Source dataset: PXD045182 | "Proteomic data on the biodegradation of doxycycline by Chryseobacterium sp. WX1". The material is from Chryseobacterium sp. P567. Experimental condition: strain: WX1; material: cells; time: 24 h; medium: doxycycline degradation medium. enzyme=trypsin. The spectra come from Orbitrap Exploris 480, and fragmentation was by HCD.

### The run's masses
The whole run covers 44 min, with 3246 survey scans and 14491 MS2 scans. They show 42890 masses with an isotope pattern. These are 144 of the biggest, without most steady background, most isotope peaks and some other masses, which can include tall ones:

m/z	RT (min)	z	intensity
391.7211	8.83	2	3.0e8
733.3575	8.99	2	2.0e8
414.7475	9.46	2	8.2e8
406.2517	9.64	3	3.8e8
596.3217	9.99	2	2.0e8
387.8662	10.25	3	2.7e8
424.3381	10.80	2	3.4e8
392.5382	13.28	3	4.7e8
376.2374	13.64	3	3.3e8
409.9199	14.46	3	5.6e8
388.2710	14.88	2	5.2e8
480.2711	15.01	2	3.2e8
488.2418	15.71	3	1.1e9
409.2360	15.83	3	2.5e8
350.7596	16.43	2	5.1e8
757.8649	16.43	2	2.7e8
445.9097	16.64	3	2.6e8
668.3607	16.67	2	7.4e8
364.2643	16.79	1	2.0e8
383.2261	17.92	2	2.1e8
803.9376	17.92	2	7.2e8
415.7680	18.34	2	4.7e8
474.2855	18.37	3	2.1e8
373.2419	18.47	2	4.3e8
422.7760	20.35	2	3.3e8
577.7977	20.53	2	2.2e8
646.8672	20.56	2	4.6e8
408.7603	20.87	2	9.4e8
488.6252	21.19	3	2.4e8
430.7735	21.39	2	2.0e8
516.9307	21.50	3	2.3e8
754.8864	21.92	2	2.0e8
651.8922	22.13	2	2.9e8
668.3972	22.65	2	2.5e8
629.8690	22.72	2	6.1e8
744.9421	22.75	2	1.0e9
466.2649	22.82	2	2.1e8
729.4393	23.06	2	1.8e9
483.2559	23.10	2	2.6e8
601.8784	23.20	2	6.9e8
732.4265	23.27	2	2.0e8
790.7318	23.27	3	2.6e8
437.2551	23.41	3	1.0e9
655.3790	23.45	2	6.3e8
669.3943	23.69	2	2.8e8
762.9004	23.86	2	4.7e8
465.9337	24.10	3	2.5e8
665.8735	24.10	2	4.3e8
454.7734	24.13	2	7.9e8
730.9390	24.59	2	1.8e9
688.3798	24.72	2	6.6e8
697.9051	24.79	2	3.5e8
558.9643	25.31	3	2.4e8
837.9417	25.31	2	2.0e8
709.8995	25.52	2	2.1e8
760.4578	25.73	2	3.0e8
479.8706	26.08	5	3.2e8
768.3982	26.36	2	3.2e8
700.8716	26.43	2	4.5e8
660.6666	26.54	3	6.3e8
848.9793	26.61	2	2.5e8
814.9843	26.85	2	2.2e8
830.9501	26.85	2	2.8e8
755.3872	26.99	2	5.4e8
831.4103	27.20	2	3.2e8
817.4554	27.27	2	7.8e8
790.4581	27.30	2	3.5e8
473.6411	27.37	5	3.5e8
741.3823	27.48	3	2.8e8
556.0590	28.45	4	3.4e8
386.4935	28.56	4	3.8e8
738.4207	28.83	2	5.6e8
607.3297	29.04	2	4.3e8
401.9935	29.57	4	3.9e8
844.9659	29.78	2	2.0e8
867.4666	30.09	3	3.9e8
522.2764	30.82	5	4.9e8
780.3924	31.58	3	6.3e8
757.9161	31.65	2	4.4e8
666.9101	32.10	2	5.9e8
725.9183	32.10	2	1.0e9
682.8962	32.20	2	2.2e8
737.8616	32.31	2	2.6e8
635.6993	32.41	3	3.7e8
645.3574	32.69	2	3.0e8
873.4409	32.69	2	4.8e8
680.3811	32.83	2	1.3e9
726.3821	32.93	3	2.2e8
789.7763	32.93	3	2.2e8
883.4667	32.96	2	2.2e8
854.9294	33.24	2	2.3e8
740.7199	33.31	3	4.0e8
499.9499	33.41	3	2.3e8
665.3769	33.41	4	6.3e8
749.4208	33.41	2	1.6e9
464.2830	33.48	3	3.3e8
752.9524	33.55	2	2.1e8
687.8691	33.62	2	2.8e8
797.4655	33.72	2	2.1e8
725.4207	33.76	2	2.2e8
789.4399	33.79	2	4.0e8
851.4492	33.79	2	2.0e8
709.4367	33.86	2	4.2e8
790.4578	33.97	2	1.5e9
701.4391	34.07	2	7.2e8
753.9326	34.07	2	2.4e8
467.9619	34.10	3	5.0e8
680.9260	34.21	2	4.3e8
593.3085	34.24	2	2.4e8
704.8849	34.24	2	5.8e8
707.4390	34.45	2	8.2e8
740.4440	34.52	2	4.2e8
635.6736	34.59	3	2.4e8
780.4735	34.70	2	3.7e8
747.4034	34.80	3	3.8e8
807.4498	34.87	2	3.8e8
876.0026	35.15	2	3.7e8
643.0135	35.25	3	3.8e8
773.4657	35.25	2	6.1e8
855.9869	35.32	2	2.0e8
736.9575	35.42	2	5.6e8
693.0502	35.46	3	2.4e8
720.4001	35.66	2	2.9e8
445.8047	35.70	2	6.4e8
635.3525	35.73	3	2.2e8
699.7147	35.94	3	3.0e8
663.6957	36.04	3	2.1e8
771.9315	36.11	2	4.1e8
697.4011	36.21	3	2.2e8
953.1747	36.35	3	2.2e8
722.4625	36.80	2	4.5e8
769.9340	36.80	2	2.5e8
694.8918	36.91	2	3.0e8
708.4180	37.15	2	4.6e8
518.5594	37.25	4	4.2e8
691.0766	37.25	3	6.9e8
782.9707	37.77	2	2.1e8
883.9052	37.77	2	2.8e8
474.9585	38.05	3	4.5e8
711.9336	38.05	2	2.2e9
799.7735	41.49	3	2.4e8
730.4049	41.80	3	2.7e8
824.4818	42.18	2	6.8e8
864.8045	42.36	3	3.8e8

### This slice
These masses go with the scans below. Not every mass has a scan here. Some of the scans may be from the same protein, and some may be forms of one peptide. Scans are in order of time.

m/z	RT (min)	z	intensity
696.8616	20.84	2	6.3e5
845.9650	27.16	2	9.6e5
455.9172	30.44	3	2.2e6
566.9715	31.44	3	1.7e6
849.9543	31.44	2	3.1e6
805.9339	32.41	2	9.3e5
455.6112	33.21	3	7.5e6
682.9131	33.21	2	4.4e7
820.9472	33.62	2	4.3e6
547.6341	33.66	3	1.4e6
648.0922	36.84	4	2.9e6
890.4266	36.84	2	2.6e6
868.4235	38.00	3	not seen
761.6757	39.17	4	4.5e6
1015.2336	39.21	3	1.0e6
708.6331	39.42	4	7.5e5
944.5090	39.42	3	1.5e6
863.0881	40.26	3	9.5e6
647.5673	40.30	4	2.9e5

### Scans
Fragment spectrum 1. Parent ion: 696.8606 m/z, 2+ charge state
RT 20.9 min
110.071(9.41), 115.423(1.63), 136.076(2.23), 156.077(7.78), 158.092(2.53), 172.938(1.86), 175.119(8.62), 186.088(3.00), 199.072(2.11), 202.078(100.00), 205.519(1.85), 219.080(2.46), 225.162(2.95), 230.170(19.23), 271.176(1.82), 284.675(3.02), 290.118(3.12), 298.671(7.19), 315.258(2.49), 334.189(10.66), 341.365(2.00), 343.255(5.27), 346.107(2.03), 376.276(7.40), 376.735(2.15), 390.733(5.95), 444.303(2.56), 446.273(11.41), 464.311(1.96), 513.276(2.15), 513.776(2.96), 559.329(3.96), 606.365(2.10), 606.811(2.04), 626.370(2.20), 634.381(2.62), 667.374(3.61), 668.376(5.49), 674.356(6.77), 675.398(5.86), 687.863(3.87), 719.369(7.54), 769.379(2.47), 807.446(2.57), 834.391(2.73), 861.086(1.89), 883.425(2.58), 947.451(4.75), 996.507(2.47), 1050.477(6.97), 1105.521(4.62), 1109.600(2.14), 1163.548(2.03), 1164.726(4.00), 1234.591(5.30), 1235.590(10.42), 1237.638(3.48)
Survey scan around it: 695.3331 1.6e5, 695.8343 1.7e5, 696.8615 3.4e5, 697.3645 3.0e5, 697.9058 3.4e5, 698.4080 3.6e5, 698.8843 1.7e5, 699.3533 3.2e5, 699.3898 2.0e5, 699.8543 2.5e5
Marked peaks:
175.119  y1 +R
446.273  y4 +SAL
719.369  y7 +ASD
834.391  y8 +D
1050.477  y10 +TD
343.255  b1 +[TMT6plex]-I
444.303  b2 +T
559.329  b3 +D
674.356  b4 +D
947.451  b7 +ASD
1105.521  b9 +SA
158.092  y1-17
271.176  y2-17
315.258  a1
687.863  p-18^2+
230.170  tag ion
Top hit: [TMT6plex]-ITDDASDSALR
Estimated probability: 0.99
From: HD domain-containing protein (EG352_09830, A0AAD0YVH7, Chryseobacterium indologenes)

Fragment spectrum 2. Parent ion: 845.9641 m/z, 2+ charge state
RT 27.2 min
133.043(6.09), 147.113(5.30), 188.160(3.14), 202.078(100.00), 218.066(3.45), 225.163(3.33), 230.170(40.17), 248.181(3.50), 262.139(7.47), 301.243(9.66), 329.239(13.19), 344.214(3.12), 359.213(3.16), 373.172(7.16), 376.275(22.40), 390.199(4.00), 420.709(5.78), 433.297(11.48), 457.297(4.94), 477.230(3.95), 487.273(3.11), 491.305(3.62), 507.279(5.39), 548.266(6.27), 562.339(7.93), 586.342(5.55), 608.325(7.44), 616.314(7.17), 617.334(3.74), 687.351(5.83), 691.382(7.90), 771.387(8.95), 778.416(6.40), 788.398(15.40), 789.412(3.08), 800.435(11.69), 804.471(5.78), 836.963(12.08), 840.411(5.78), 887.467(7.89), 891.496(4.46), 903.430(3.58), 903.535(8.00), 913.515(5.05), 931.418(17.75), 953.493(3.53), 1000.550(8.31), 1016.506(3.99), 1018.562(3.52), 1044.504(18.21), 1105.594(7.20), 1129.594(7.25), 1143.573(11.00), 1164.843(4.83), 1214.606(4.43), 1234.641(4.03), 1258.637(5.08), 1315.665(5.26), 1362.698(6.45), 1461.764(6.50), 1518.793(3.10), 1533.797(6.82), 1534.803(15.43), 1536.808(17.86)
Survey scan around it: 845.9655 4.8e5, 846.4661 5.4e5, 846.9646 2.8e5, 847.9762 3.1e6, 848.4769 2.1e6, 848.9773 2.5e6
Marked peaks:
376.275  y1 +K[TMT6plex]
433.297  y2 +G
562.339  y3 +E
691.382  y4 +E
804.471  y5 +L
903.535  y6 +V
1018.562  y7 +D
1105.594  y8 +S
1234.641  y9 +Q[Deamidated]
1362.698  y10 +Q
329.239  b1 +[TMT6plex]-V
457.297  b2 +Q
586.342  b3 +Q[Deamidated]
788.398  b5 +SD
887.467  b6 +V
1000.550  b7 +L
1129.594  b8 +E
1258.637  b9 +E
1315.665  b10 +G
301.243  a1
836.963  p-18^2+
230.170  tag ion
Top hit: [TMT6plex]-VQQ[Deamidated]SDVLEEGK[TMT6plex]
Estimated probability: 0.99
From: Thioredoxin family protein (EU348_07575, A0A411DKZ0, Chryseobacterium indologenes)

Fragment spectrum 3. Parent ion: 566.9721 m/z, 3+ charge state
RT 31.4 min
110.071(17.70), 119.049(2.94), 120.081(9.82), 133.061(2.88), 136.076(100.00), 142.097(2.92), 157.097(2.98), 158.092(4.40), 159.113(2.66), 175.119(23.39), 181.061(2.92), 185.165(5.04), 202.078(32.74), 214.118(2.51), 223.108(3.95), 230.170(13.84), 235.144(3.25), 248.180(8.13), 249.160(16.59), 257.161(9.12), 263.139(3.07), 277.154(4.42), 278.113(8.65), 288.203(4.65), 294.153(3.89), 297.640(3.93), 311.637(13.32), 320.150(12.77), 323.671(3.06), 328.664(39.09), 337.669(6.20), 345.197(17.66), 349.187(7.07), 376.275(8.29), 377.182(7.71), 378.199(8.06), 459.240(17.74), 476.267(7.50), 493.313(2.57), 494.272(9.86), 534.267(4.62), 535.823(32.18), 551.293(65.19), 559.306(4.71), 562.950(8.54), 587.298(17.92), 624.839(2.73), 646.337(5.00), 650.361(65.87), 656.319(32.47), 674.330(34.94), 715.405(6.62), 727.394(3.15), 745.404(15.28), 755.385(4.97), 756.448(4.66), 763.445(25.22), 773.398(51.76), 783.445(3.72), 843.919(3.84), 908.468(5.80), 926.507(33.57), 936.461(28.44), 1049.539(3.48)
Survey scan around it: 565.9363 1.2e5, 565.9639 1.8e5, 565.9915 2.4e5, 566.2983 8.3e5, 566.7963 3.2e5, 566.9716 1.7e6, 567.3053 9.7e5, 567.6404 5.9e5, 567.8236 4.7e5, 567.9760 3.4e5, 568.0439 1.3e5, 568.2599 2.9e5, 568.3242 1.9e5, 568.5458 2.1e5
Marked peaks:
175.119  y1 +R
494.272  y4 +GYV
551.293  y5 +G
650.361  y6 +V
763.445  y7 +I
926.507  y8 +Y
345.197  b1 +[TMT6plex]-N[Deamidated]
459.240  b2 +N
587.298  b3 +Q
674.330  b4 +S
773.398  b5 +V
936.461  b6 +Y
1049.539  b7 +I
158.092  y1-17
257.161  y2-17
534.267  y5-17
656.319  b4-18
755.385  b5-18
559.306  a3
646.337  a4
745.404  a5
908.468  a6
157.097  internal VG
214.118  internal VGG
235.144  internal VY-28
249.160  internal YI-28
263.139  internal VY
277.154  internal YI
278.113  internal GGY
377.182  internal VGGY
136.076  imm(Y)
230.170  tag ion
Top hit: [TMT6plex]-N[Deamidated]NQSVYIVGGYVR
Estimated probability: 0.98
From: HD domain-containing protein (EG352_09830, A0AAD0YVH7, Chryseobacterium indologenes)

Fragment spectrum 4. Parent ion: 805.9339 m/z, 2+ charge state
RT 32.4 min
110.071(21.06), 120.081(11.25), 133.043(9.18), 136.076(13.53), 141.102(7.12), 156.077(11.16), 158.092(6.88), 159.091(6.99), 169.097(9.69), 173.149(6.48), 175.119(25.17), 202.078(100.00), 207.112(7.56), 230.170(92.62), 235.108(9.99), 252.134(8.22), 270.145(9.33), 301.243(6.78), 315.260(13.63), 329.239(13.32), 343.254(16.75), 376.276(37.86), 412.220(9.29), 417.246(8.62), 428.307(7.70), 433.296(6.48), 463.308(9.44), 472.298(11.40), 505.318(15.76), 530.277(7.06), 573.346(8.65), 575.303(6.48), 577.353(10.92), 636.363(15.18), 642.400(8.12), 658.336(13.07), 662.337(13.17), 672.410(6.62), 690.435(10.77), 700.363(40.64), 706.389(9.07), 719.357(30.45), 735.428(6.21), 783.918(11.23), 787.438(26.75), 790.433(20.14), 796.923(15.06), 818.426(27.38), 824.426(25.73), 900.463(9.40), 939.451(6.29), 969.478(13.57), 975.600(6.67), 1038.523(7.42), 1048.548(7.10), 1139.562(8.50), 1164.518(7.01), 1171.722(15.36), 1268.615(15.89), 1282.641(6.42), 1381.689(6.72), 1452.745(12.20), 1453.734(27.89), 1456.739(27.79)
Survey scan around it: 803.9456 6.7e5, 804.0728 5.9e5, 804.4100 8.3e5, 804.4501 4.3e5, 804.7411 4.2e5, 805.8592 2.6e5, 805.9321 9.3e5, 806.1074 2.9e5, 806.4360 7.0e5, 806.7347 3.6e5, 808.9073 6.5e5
Marked peaks:
175.119  y1 +R
824.426  y7
939.451  y8 +D
1038.523  y9 +V
1139.562  y10 +T
1268.615  y11 +E
343.254  b1 +[TMT6plex]-L
472.298  b2 +E
573.346  b3 +T
672.410  b4 +V
787.438  b5 +D
1048.548  b7 +FN
158.092  y1-17
315.260  a1
796.923  p-18^2+
120.081  imm(F)
230.170  tag ion
Top hit: [TMT6plex]-LETVDFNTVTSR
Estimated probability: 0.99
From: Alpha/beta fold hydrolase (EU348_03725, A0A411DIY7, Chryseobacterium indologenes)

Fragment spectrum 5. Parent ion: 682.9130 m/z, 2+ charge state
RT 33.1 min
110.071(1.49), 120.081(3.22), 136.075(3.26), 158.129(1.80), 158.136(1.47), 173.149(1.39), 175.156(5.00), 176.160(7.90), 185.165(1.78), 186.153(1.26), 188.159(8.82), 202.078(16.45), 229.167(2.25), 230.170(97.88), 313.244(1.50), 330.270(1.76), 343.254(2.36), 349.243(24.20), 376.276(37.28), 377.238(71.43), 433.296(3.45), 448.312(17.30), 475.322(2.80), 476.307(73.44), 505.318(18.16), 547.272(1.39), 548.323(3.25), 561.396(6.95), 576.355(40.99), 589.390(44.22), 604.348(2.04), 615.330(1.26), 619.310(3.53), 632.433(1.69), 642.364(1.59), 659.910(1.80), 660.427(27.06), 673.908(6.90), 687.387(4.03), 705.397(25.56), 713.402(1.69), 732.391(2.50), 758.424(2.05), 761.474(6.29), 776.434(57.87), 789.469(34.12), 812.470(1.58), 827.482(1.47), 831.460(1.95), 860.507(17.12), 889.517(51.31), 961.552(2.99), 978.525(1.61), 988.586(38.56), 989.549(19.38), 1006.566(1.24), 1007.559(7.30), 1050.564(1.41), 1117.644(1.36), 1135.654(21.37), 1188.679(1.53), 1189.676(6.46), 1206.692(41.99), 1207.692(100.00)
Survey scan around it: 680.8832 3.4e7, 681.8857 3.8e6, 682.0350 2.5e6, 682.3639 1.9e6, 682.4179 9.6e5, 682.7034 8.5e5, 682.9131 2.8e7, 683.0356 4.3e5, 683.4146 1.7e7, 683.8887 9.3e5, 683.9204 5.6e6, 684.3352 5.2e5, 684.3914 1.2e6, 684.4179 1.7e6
Marked peaks:
376.276  y1 +K[TMT6plex]
505.318  y2 +E
576.355  y3 +A
705.397  y4 +E
776.434  y5 +A
889.517  y6 +I
988.586  y7 +V
377.238  b1 +[TMT6plex]-F
476.307  b2 +V
589.390  b3 +I
660.427  b4 +A
789.469  b5 +E
860.507  b6 +A
989.549  b7 +E
687.387  y4-18
758.424  y5-18
349.243  a1
448.312  a2
561.396  a3
632.433  a4
761.474  a5
961.552  a7
673.908  p-18^2+
120.081  imm(F)
230.170  tag ion
Top hit: [TMT6plex]-FVIAEAEK[TMT6plex]
Estimated probability: 0.99
From: HD domain-containing protein (EG352_09830, A0AAD0YVH7, Chryseobacterium indologenes)

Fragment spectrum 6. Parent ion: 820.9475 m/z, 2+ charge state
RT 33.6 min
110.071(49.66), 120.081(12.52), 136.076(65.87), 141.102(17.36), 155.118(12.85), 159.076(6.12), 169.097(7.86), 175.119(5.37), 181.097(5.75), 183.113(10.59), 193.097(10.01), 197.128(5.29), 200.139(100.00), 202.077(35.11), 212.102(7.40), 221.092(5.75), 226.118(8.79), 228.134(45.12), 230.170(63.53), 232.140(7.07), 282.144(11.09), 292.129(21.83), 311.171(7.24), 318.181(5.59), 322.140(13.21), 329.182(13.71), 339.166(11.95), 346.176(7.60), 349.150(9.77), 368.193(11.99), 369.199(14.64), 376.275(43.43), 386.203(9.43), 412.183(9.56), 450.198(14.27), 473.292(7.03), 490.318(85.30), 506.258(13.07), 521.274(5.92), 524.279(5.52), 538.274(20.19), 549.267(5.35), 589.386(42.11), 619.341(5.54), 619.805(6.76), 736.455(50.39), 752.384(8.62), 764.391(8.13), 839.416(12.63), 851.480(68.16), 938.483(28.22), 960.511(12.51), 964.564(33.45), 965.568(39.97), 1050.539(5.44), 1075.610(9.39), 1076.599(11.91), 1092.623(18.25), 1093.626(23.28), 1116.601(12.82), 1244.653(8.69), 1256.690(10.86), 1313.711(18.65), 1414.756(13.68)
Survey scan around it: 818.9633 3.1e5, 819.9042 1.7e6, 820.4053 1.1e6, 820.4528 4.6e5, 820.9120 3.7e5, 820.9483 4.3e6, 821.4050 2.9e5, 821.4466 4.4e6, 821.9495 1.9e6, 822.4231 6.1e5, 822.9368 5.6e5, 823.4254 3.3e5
Marked peaks:
376.275  y1 +K[TMT6plex]
490.318  y2 +N
589.386  y3 +V
736.455  y4 +F
851.480  y5 +D
964.564  y6 +I
1092.623  y7 +Q
228.134  b2 +NI
329.182  b3 +T
386.203  b4 +G
549.267  b5 +Y
473.292  y2-17
619.341  y8-18^2+
311.171  b3-18
368.193  b4-18
200.139  a2
521.274  a5
159.076  internal TG
193.097  internal GY-28
221.092  internal GY
292.129  internal YQ
322.140  internal TGY
349.150  internal GYQ
450.198  internal TGYQ
120.081  imm(F)
136.076  imm(Y)
230.170  tag ion
965.568  y6 isotope
1093.626  y7 isotope
Top hit: NITGYQIDFVNK[TMT6plex]
Estimated probability: 0.99
From: M1 family peptidase (EU348_06215, A0A411DKA6, Chryseobacterium indologenes)

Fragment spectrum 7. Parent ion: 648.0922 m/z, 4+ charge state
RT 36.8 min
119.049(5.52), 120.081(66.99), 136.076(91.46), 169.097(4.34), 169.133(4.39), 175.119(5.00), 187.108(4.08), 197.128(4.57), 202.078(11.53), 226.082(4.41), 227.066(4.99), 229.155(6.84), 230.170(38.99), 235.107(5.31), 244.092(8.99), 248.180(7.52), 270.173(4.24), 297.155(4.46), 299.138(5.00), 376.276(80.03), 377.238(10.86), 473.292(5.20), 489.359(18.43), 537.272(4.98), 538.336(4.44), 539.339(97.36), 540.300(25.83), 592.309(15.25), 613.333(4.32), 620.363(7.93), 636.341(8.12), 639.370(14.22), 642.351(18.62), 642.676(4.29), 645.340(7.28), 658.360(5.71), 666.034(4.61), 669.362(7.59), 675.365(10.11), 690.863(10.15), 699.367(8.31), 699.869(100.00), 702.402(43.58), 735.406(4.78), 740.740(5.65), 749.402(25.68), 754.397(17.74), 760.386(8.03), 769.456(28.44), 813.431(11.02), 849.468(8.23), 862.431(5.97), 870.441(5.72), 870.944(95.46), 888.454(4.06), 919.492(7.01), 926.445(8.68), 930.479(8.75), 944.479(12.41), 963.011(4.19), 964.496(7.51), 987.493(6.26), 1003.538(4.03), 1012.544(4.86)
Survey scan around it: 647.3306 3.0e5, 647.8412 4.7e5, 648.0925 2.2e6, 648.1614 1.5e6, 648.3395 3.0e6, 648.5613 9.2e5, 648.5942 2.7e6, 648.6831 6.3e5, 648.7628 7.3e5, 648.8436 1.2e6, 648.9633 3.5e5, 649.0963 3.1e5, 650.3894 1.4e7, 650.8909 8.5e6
Marked peaks:
376.276  y1 +K[TMT6plex]
539.339  y2 +Y
270.173  y2^2+
702.402  y3 +Y
849.468  y4 +F
964.496  y5 +D
377.238  b1 +[TMT6plex]-F
540.300  b2 +Y
639.370  b3 +V
754.397  b4 +D
926.445  b6 +GD
642.351  b7^2+ +K[TMT6plex]
699.869  b8^2+ +D
749.402  b9^2+ +V
813.431  b10^2+ +Q
870.944  b11^2+ +D
944.479  b12^2+ +F
690.863  b8-18^2+
862.431  b11-17^2+
244.092  internal QD
473.292  internal DK[TMT6plex]
645.340  internal DGDK[TMT6plex]
120.081  imm(F)
136.076  imm(Y)
230.170  tag ion
Top hit: [TMT6plex]-FYVDGDK[TMT6plex]DVQDFYYK[TMT6plex]
Estimated probability: 0.99
From: M1 family peptidase (EU348_06215, A0A411DKA6, Chryseobacterium indologenes)

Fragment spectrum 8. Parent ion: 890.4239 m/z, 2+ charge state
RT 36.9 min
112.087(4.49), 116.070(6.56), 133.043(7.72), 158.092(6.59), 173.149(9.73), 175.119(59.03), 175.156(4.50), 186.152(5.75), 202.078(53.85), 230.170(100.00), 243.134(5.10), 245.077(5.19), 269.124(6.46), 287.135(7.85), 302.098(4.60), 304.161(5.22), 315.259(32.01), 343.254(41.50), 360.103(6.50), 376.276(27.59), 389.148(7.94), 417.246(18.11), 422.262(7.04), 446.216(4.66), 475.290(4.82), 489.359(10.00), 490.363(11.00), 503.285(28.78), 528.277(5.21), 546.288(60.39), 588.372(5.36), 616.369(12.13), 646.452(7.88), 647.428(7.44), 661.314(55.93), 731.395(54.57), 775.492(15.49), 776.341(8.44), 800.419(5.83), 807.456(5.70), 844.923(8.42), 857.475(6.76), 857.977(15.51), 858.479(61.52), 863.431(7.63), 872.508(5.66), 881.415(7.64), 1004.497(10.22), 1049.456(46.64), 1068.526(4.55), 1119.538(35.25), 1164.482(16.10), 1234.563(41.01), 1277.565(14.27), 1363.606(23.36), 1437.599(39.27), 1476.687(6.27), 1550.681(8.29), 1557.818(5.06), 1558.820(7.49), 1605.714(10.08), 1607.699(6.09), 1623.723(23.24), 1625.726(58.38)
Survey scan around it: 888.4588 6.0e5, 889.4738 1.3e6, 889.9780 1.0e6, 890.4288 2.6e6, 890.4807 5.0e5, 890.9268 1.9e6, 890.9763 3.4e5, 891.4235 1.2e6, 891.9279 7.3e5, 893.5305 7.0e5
Marked peaks:
175.119  y1 +R
304.161  y2 +E
417.246  y3 +L
546.288  y4 +E
661.314  y5 +D
776.341  y6 +D
1049.456  y8 +C[Carbamidomethyl]I
1164.482  y9 +D
1277.565  y10 +L
1437.599  y11 +C[Carbamidomethyl]
343.254  b1 +[TMT6plex]-I
503.285  b2 +C[Carbamidomethyl]
616.369  b3 +L
731.395  b4 +D
1119.538  b7 +C[Carbamidomethyl]ID
1234.563  b8 +D
1363.606  b9 +E
1476.687  b10 +L
158.092  y1-17
287.135  y2-17
528.277  y4-18
315.259  a1
475.290  a2
588.372  a3
881.415  p-18^2+
243.134  internal EL
245.077  internal DE
360.103  internal DDE
389.148  internal C[Carbamidomethyl]LD
112.087  imm(R-17)
133.043  imm(C(cam))
230.170  tag ion
Top hit: [TMT6plex]-IC[Carbamidomethyl]LDC[Carbamidomethyl]IDDELER
Estimated probability: 0.99
From: Amidinotransferase (EU348_12095, A0A411DND2, Chryseobacterium indologenes)

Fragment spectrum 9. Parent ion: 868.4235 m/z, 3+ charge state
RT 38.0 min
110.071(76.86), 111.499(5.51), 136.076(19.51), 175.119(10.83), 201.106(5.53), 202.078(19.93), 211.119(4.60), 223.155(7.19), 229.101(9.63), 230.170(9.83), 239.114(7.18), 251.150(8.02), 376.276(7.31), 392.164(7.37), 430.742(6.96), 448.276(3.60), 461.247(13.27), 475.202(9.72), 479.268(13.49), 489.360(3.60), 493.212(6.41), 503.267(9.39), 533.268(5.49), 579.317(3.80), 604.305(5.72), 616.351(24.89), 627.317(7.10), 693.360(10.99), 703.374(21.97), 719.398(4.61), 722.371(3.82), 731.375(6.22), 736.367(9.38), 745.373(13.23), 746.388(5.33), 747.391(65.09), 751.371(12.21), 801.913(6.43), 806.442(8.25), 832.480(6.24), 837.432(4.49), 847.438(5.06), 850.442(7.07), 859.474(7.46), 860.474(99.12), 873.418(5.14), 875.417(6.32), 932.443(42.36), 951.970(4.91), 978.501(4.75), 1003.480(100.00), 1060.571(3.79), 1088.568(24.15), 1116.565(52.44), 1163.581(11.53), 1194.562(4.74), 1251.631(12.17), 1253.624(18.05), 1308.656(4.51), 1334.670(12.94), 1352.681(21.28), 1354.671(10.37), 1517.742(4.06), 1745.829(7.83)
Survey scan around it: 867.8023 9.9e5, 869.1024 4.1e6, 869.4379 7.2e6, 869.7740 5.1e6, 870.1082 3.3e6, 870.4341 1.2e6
Marked peaks:
175.119  y1 +R
533.268  y5
604.305  y6 +A
751.371  y7 +F
850.442  y8 +V
978.501  y9 +Q
1163.581  y11 +GQ
448.276  b2 +[TMT6plex]-FA
579.317  b3 +M
693.360  b4 +N
806.442  b5 +L
1194.562  b9
1517.742  y15-64
230.170  tag ion
Top hit: [TMT6plex]-FAMNLTDDGM[Oxidation]VGQQVFAGEATR
Estimated probability: 0.90
From: 1,4-dihydroxy-2-naphthoyl-CoA synthase (menB, A0A411DN19, Chryseobacterium indologenes)

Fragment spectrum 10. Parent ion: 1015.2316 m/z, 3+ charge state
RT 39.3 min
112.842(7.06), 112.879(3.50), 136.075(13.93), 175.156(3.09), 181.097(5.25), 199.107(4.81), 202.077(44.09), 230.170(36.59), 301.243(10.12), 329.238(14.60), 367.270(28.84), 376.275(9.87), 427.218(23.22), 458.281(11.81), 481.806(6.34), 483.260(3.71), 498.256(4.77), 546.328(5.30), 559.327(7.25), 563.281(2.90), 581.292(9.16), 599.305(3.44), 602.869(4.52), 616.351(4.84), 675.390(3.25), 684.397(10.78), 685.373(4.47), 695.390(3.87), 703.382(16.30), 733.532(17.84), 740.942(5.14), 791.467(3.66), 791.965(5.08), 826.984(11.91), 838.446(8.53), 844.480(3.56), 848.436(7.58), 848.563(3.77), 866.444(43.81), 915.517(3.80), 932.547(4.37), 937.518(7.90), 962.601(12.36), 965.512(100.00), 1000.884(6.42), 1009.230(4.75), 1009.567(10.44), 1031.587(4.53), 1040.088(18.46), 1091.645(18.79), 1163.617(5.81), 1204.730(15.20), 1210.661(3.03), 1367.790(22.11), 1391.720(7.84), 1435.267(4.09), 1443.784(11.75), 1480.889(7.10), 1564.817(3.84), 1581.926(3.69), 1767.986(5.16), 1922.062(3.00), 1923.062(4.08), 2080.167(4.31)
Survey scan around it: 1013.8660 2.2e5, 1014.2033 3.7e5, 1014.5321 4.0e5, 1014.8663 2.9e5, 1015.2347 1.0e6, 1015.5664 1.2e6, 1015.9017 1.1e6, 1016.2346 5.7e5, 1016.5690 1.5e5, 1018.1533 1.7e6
Marked peaks:
376.275  y1 +K[TMT6plex]
733.532  y2 +K[TMT6plex]
367.270  y2^2+
848.563  y3 +D
962.601  y4 +N
481.806  y4^2+
1091.645  y5 +E
546.328  y5^2+
1204.730  y6 +I
602.869  y6^2+
1367.790  y7 +Y
684.397  y7^2+
1480.889  y8 +I
740.942  y8^2+
1581.926  y9 +T
791.467  y9^2+
826.984  y10^2+ +A
1767.986  y11 +D
1040.088  y14^2+ +PTL
329.238  b1 +[TMT6plex]-V
458.281  b2 +E
559.327  b3 +T
616.351  b4 +G
703.382  b5 +S
866.444  b6 +Y
965.512  b7 +V
1163.617  b9 +PT
1391.720  b11 +LD
675.390  y7-18^2+
685.373  b5-18
848.436  b6-18
301.243  a1
838.446  a6
937.518  a7
1009.230  p-18^3+
181.097  internal PT-18
199.107  internal PT
427.218  internal PTLD
498.256  internal PTLDA
599.305  internal PTLDAT
136.075  imm(Y)
230.170  tag ion
791.965  y9^2+ isotope
1009.567  p-18^3+ isotope
Top hit: [TMT6plex]-VETGSYVPTLDATIYIENDK[TMT6plex]K[TMT6plex]
Estimated probability: 0.99
From: DUF4292 domain-containing protein (EU348_19875, A0A411DSF3, Chryseobacterium indologenes)

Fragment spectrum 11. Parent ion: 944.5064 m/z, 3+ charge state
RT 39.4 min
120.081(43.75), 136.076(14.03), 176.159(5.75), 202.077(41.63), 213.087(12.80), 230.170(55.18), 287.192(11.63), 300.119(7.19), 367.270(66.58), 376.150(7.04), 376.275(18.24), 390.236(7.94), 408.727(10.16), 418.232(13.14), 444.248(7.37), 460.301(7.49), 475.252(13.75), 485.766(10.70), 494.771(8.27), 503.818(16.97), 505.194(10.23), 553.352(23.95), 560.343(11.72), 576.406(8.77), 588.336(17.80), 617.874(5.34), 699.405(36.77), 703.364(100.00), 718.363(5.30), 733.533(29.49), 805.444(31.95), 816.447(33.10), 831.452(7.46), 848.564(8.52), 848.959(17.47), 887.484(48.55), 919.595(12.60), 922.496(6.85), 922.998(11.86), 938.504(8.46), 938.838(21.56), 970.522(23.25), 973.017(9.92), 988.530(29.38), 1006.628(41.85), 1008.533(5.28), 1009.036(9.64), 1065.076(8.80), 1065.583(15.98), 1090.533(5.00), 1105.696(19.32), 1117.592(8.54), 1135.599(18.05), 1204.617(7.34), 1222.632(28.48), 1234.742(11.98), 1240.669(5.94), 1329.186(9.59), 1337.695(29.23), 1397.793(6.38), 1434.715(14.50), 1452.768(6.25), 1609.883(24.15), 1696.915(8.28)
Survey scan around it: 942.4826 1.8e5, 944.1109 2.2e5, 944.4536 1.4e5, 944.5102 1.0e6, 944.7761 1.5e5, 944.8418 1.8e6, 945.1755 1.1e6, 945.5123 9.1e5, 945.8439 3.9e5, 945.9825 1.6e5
Marked peaks:
376.275  y1 +K[TMT6plex]
733.533  y2 +K[TMT6plex]
367.270  y2^2+
848.564  y3 +D
919.595  y4 +A
460.301  y4^2+
1006.628  y5 +S
503.818  y5^2+
1105.696  y6 +V
553.352  y6^2+
1234.742  y7 +E
617.874  y7^2+
1397.793  y8 +Y
699.405  y8^2+
1609.883  y10 +PD
805.444  y10^2+
1696.915  y11 +S
848.959  y11^2+
922.496  y12^2+ +F
973.017  y13^2+ +T
1008.533  y14^2+ +A
1065.076  y15^2+ +L
287.192  b1 +[TMT6plex]-G
418.232  b2 +M
475.252  b3 +G
588.336  b4 +I
703.364  b5 +D
816.447  b6 +L
887.484  b7 +A
988.530  b8 +T
1135.599  b9 +F
1222.632  b10 +S
1434.715  b12 +PD
970.522  b8-18
1117.592  b9-18
1204.617  b10-18
390.236  a2
560.343  a4
938.504  p-18^3+
938.838  p-17^3+
213.087  internal PD
300.119  internal SPD
376.150  internal PDY
505.194  internal PDYE
120.081  imm(F)
136.076  imm(Y)
230.170  tag ion
922.998  y12^2+ isotope
1009.036  y14^2+ isotope
1065.583  y15^2+ isotope
Top hit: [TMT6plex]-GMGIDLATFSPDYEVSADK[TMT6plex]K[TMT6plex]
Estimated probability: 0.99
From: DNA topoisomerase 1 (topA, A0A411DNY2, Chryseobacterium indologenes)

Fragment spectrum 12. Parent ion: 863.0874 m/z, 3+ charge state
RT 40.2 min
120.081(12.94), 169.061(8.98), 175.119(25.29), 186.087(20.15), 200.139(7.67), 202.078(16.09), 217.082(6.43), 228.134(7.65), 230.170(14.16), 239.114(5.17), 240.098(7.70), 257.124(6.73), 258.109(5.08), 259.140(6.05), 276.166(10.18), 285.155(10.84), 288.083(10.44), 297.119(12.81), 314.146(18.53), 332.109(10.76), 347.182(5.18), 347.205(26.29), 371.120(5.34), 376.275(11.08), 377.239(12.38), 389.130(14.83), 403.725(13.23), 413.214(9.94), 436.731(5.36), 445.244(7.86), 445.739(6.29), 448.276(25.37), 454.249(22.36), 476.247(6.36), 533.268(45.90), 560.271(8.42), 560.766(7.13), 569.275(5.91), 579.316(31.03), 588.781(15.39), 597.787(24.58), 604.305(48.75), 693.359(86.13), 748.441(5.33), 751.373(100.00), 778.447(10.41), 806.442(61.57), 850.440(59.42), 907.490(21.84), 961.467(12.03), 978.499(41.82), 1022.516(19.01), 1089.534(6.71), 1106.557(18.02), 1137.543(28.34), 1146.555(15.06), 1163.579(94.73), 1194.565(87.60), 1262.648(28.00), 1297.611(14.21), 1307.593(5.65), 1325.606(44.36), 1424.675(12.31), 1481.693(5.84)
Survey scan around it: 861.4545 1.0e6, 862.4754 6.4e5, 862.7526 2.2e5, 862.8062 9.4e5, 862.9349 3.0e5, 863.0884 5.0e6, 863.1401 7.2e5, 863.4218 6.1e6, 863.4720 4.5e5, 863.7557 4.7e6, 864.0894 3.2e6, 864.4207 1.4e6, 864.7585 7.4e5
Relative to scan 9, this peptide measures about 16.01 Da lighter. Recurring here: scan 9's b9, y1, y5, y6, y7, y8, y9 and y11.
Marked peaks:
175.119  y1 +R
276.166  y2 +T
347.205  y3 +A
476.247  y4 +E
533.268  y5 +G
604.305  y6 +A
751.373  y7 +F
850.440  y8 +V
978.499  y9 +Q
1106.557  y10 +Q
1163.579  y11 +G
1262.648  y12 +V
377.239  b1 +[TMT6plex]-F
448.276  b2 +A
579.316  b3 +M
693.359  b4 +N
806.442  b5 +L
907.490  b6 +T
1022.516  b7 +D
1137.543  b8 +D
1194.565  b9 +G
1325.606  b10 +M
1424.675  b11 +V
1481.693  b12 +G
259.140  y2-17
961.467  y9-17
1089.534  y10-17
1146.555  y11-17
1307.593  b10-18
778.447  a5
1297.611  a10
186.087  internal GQ
200.139  internal NL-28
217.082  internal TD
228.134  internal NL
240.098  internal AGE-18
257.124  internal QQ
258.109  internal AGE
285.155  internal VGQ
288.083  internal DDG
314.146  internal GQQ
332.109  internal TDD
389.130  internal TDDG
413.214  internal VGQQ
120.081  imm(F)
230.170  tag ion
Top hit: [TMT6plex]-FAMNLTDDGMVGQQVFAGEATR
Estimated probability: 0.99
From: 1,4-dihydroxy-2-naphthoyl-CoA synthase (menB, A0A411DN19, Chryseobacterium indologenes)

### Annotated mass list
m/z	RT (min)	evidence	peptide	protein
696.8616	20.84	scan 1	[TMT6plex]-ITDDASDSALR	HD domain-containing protein (A0AAD0YVH7)
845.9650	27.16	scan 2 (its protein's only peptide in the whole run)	[TMT6plex]-VQQ[Deamidated]SDVLEEGK[TMT6plex]	Thioredoxin family protein (A0A411DKZ0) (rests on one peptide)
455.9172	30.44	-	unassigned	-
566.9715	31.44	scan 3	[TMT6plex]-N[Deamidated]NQSVYIVGGYVR	HD domain-containing protein (A0AAD0YVH7)
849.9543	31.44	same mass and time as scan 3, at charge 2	[TMT6plex]-N[Deamidated]NQSVYIVGGYVR	HD domain-containing protein (A0AAD0YVH7)
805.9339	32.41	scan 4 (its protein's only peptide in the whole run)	[TMT6plex]-LETVDFNTVTSR	Alpha/beta fold hydrolase (A0A411DIY7) (rests on one peptide)
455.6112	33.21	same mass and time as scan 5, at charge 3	[TMT6plex]-FVIAEAEK[TMT6plex]	HD domain-containing protein (A0AAD0YVH7)
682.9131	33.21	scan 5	[TMT6plex]-FVIAEAEK[TMT6plex]	HD domain-containing protein (A0AAD0YVH7)
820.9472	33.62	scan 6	NITGYQIDFVNK[TMT6plex]	M1 family peptidase (A0A411DKA6)
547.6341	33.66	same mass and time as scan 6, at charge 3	NITGYQIDFVNK[TMT6plex]	M1 family peptidase (A0A411DKA6)
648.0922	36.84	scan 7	[TMT6plex]-FYVDGDK[TMT6plex]DVQDFYYK[TMT6plex]	M1 family peptidase (A0A411DKA6)
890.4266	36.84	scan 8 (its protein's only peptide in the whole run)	[TMT6plex]-IC[Carbamidomethyl]LDC[Carbamidomethyl]IDDELER	Amidinotransferase (A0A411DND2) (rests on one peptide)
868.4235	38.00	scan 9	[TMT6plex]-FAMNLTDDGM[Oxidation]VGQQVFAGEATR	menB
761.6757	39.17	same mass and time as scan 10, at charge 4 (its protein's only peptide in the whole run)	[TMT6plex]-VETGSYVPTLDATIYIENDK[TMT6plex]K[TMT6plex]	DUF4292 domain-containing protein (A0A411DSF3) (rests on one peptide)
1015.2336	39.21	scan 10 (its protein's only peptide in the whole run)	[TMT6plex]-VETGSYVPTLDATIYIENDK[TMT6plex]K[TMT6plex]	DUF4292 domain-containing protein (A0A411DSF3) (rests on one peptide)
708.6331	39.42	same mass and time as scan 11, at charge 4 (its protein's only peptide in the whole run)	[TMT6plex]-GMGIDLATFSPDYEVSADK[TMT6plex]K[TMT6plex]	topA (rests on one peptide)
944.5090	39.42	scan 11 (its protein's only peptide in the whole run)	[TMT6plex]-GMGIDLATFSPDYEVSADK[TMT6plex]K[TMT6plex]	topA (rests on one peptide)
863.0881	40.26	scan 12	[TMT6plex]-FAMNLTDDGMVGQQVFAGEATR	menB
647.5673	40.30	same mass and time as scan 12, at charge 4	[TMT6plex]-FAMNLTDDGMVGQQVFAGEATR	menB

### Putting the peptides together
- Scans 1, 3 and 5: 3 peptides of HD domain-containing protein (EG352_09830, A0AAD0YVH7, Chryseobacterium indologenes). These scans cover residues 24-36, 348-358 and 460-467 of its 472 residues.
- Scans 6 and 7: 2 peptides of M1 family peptidase (EU348_06215, A0A411DKA6, Chryseobacterium indologenes). These scans cover residues 629-643 and 677-688 of its 795 residues.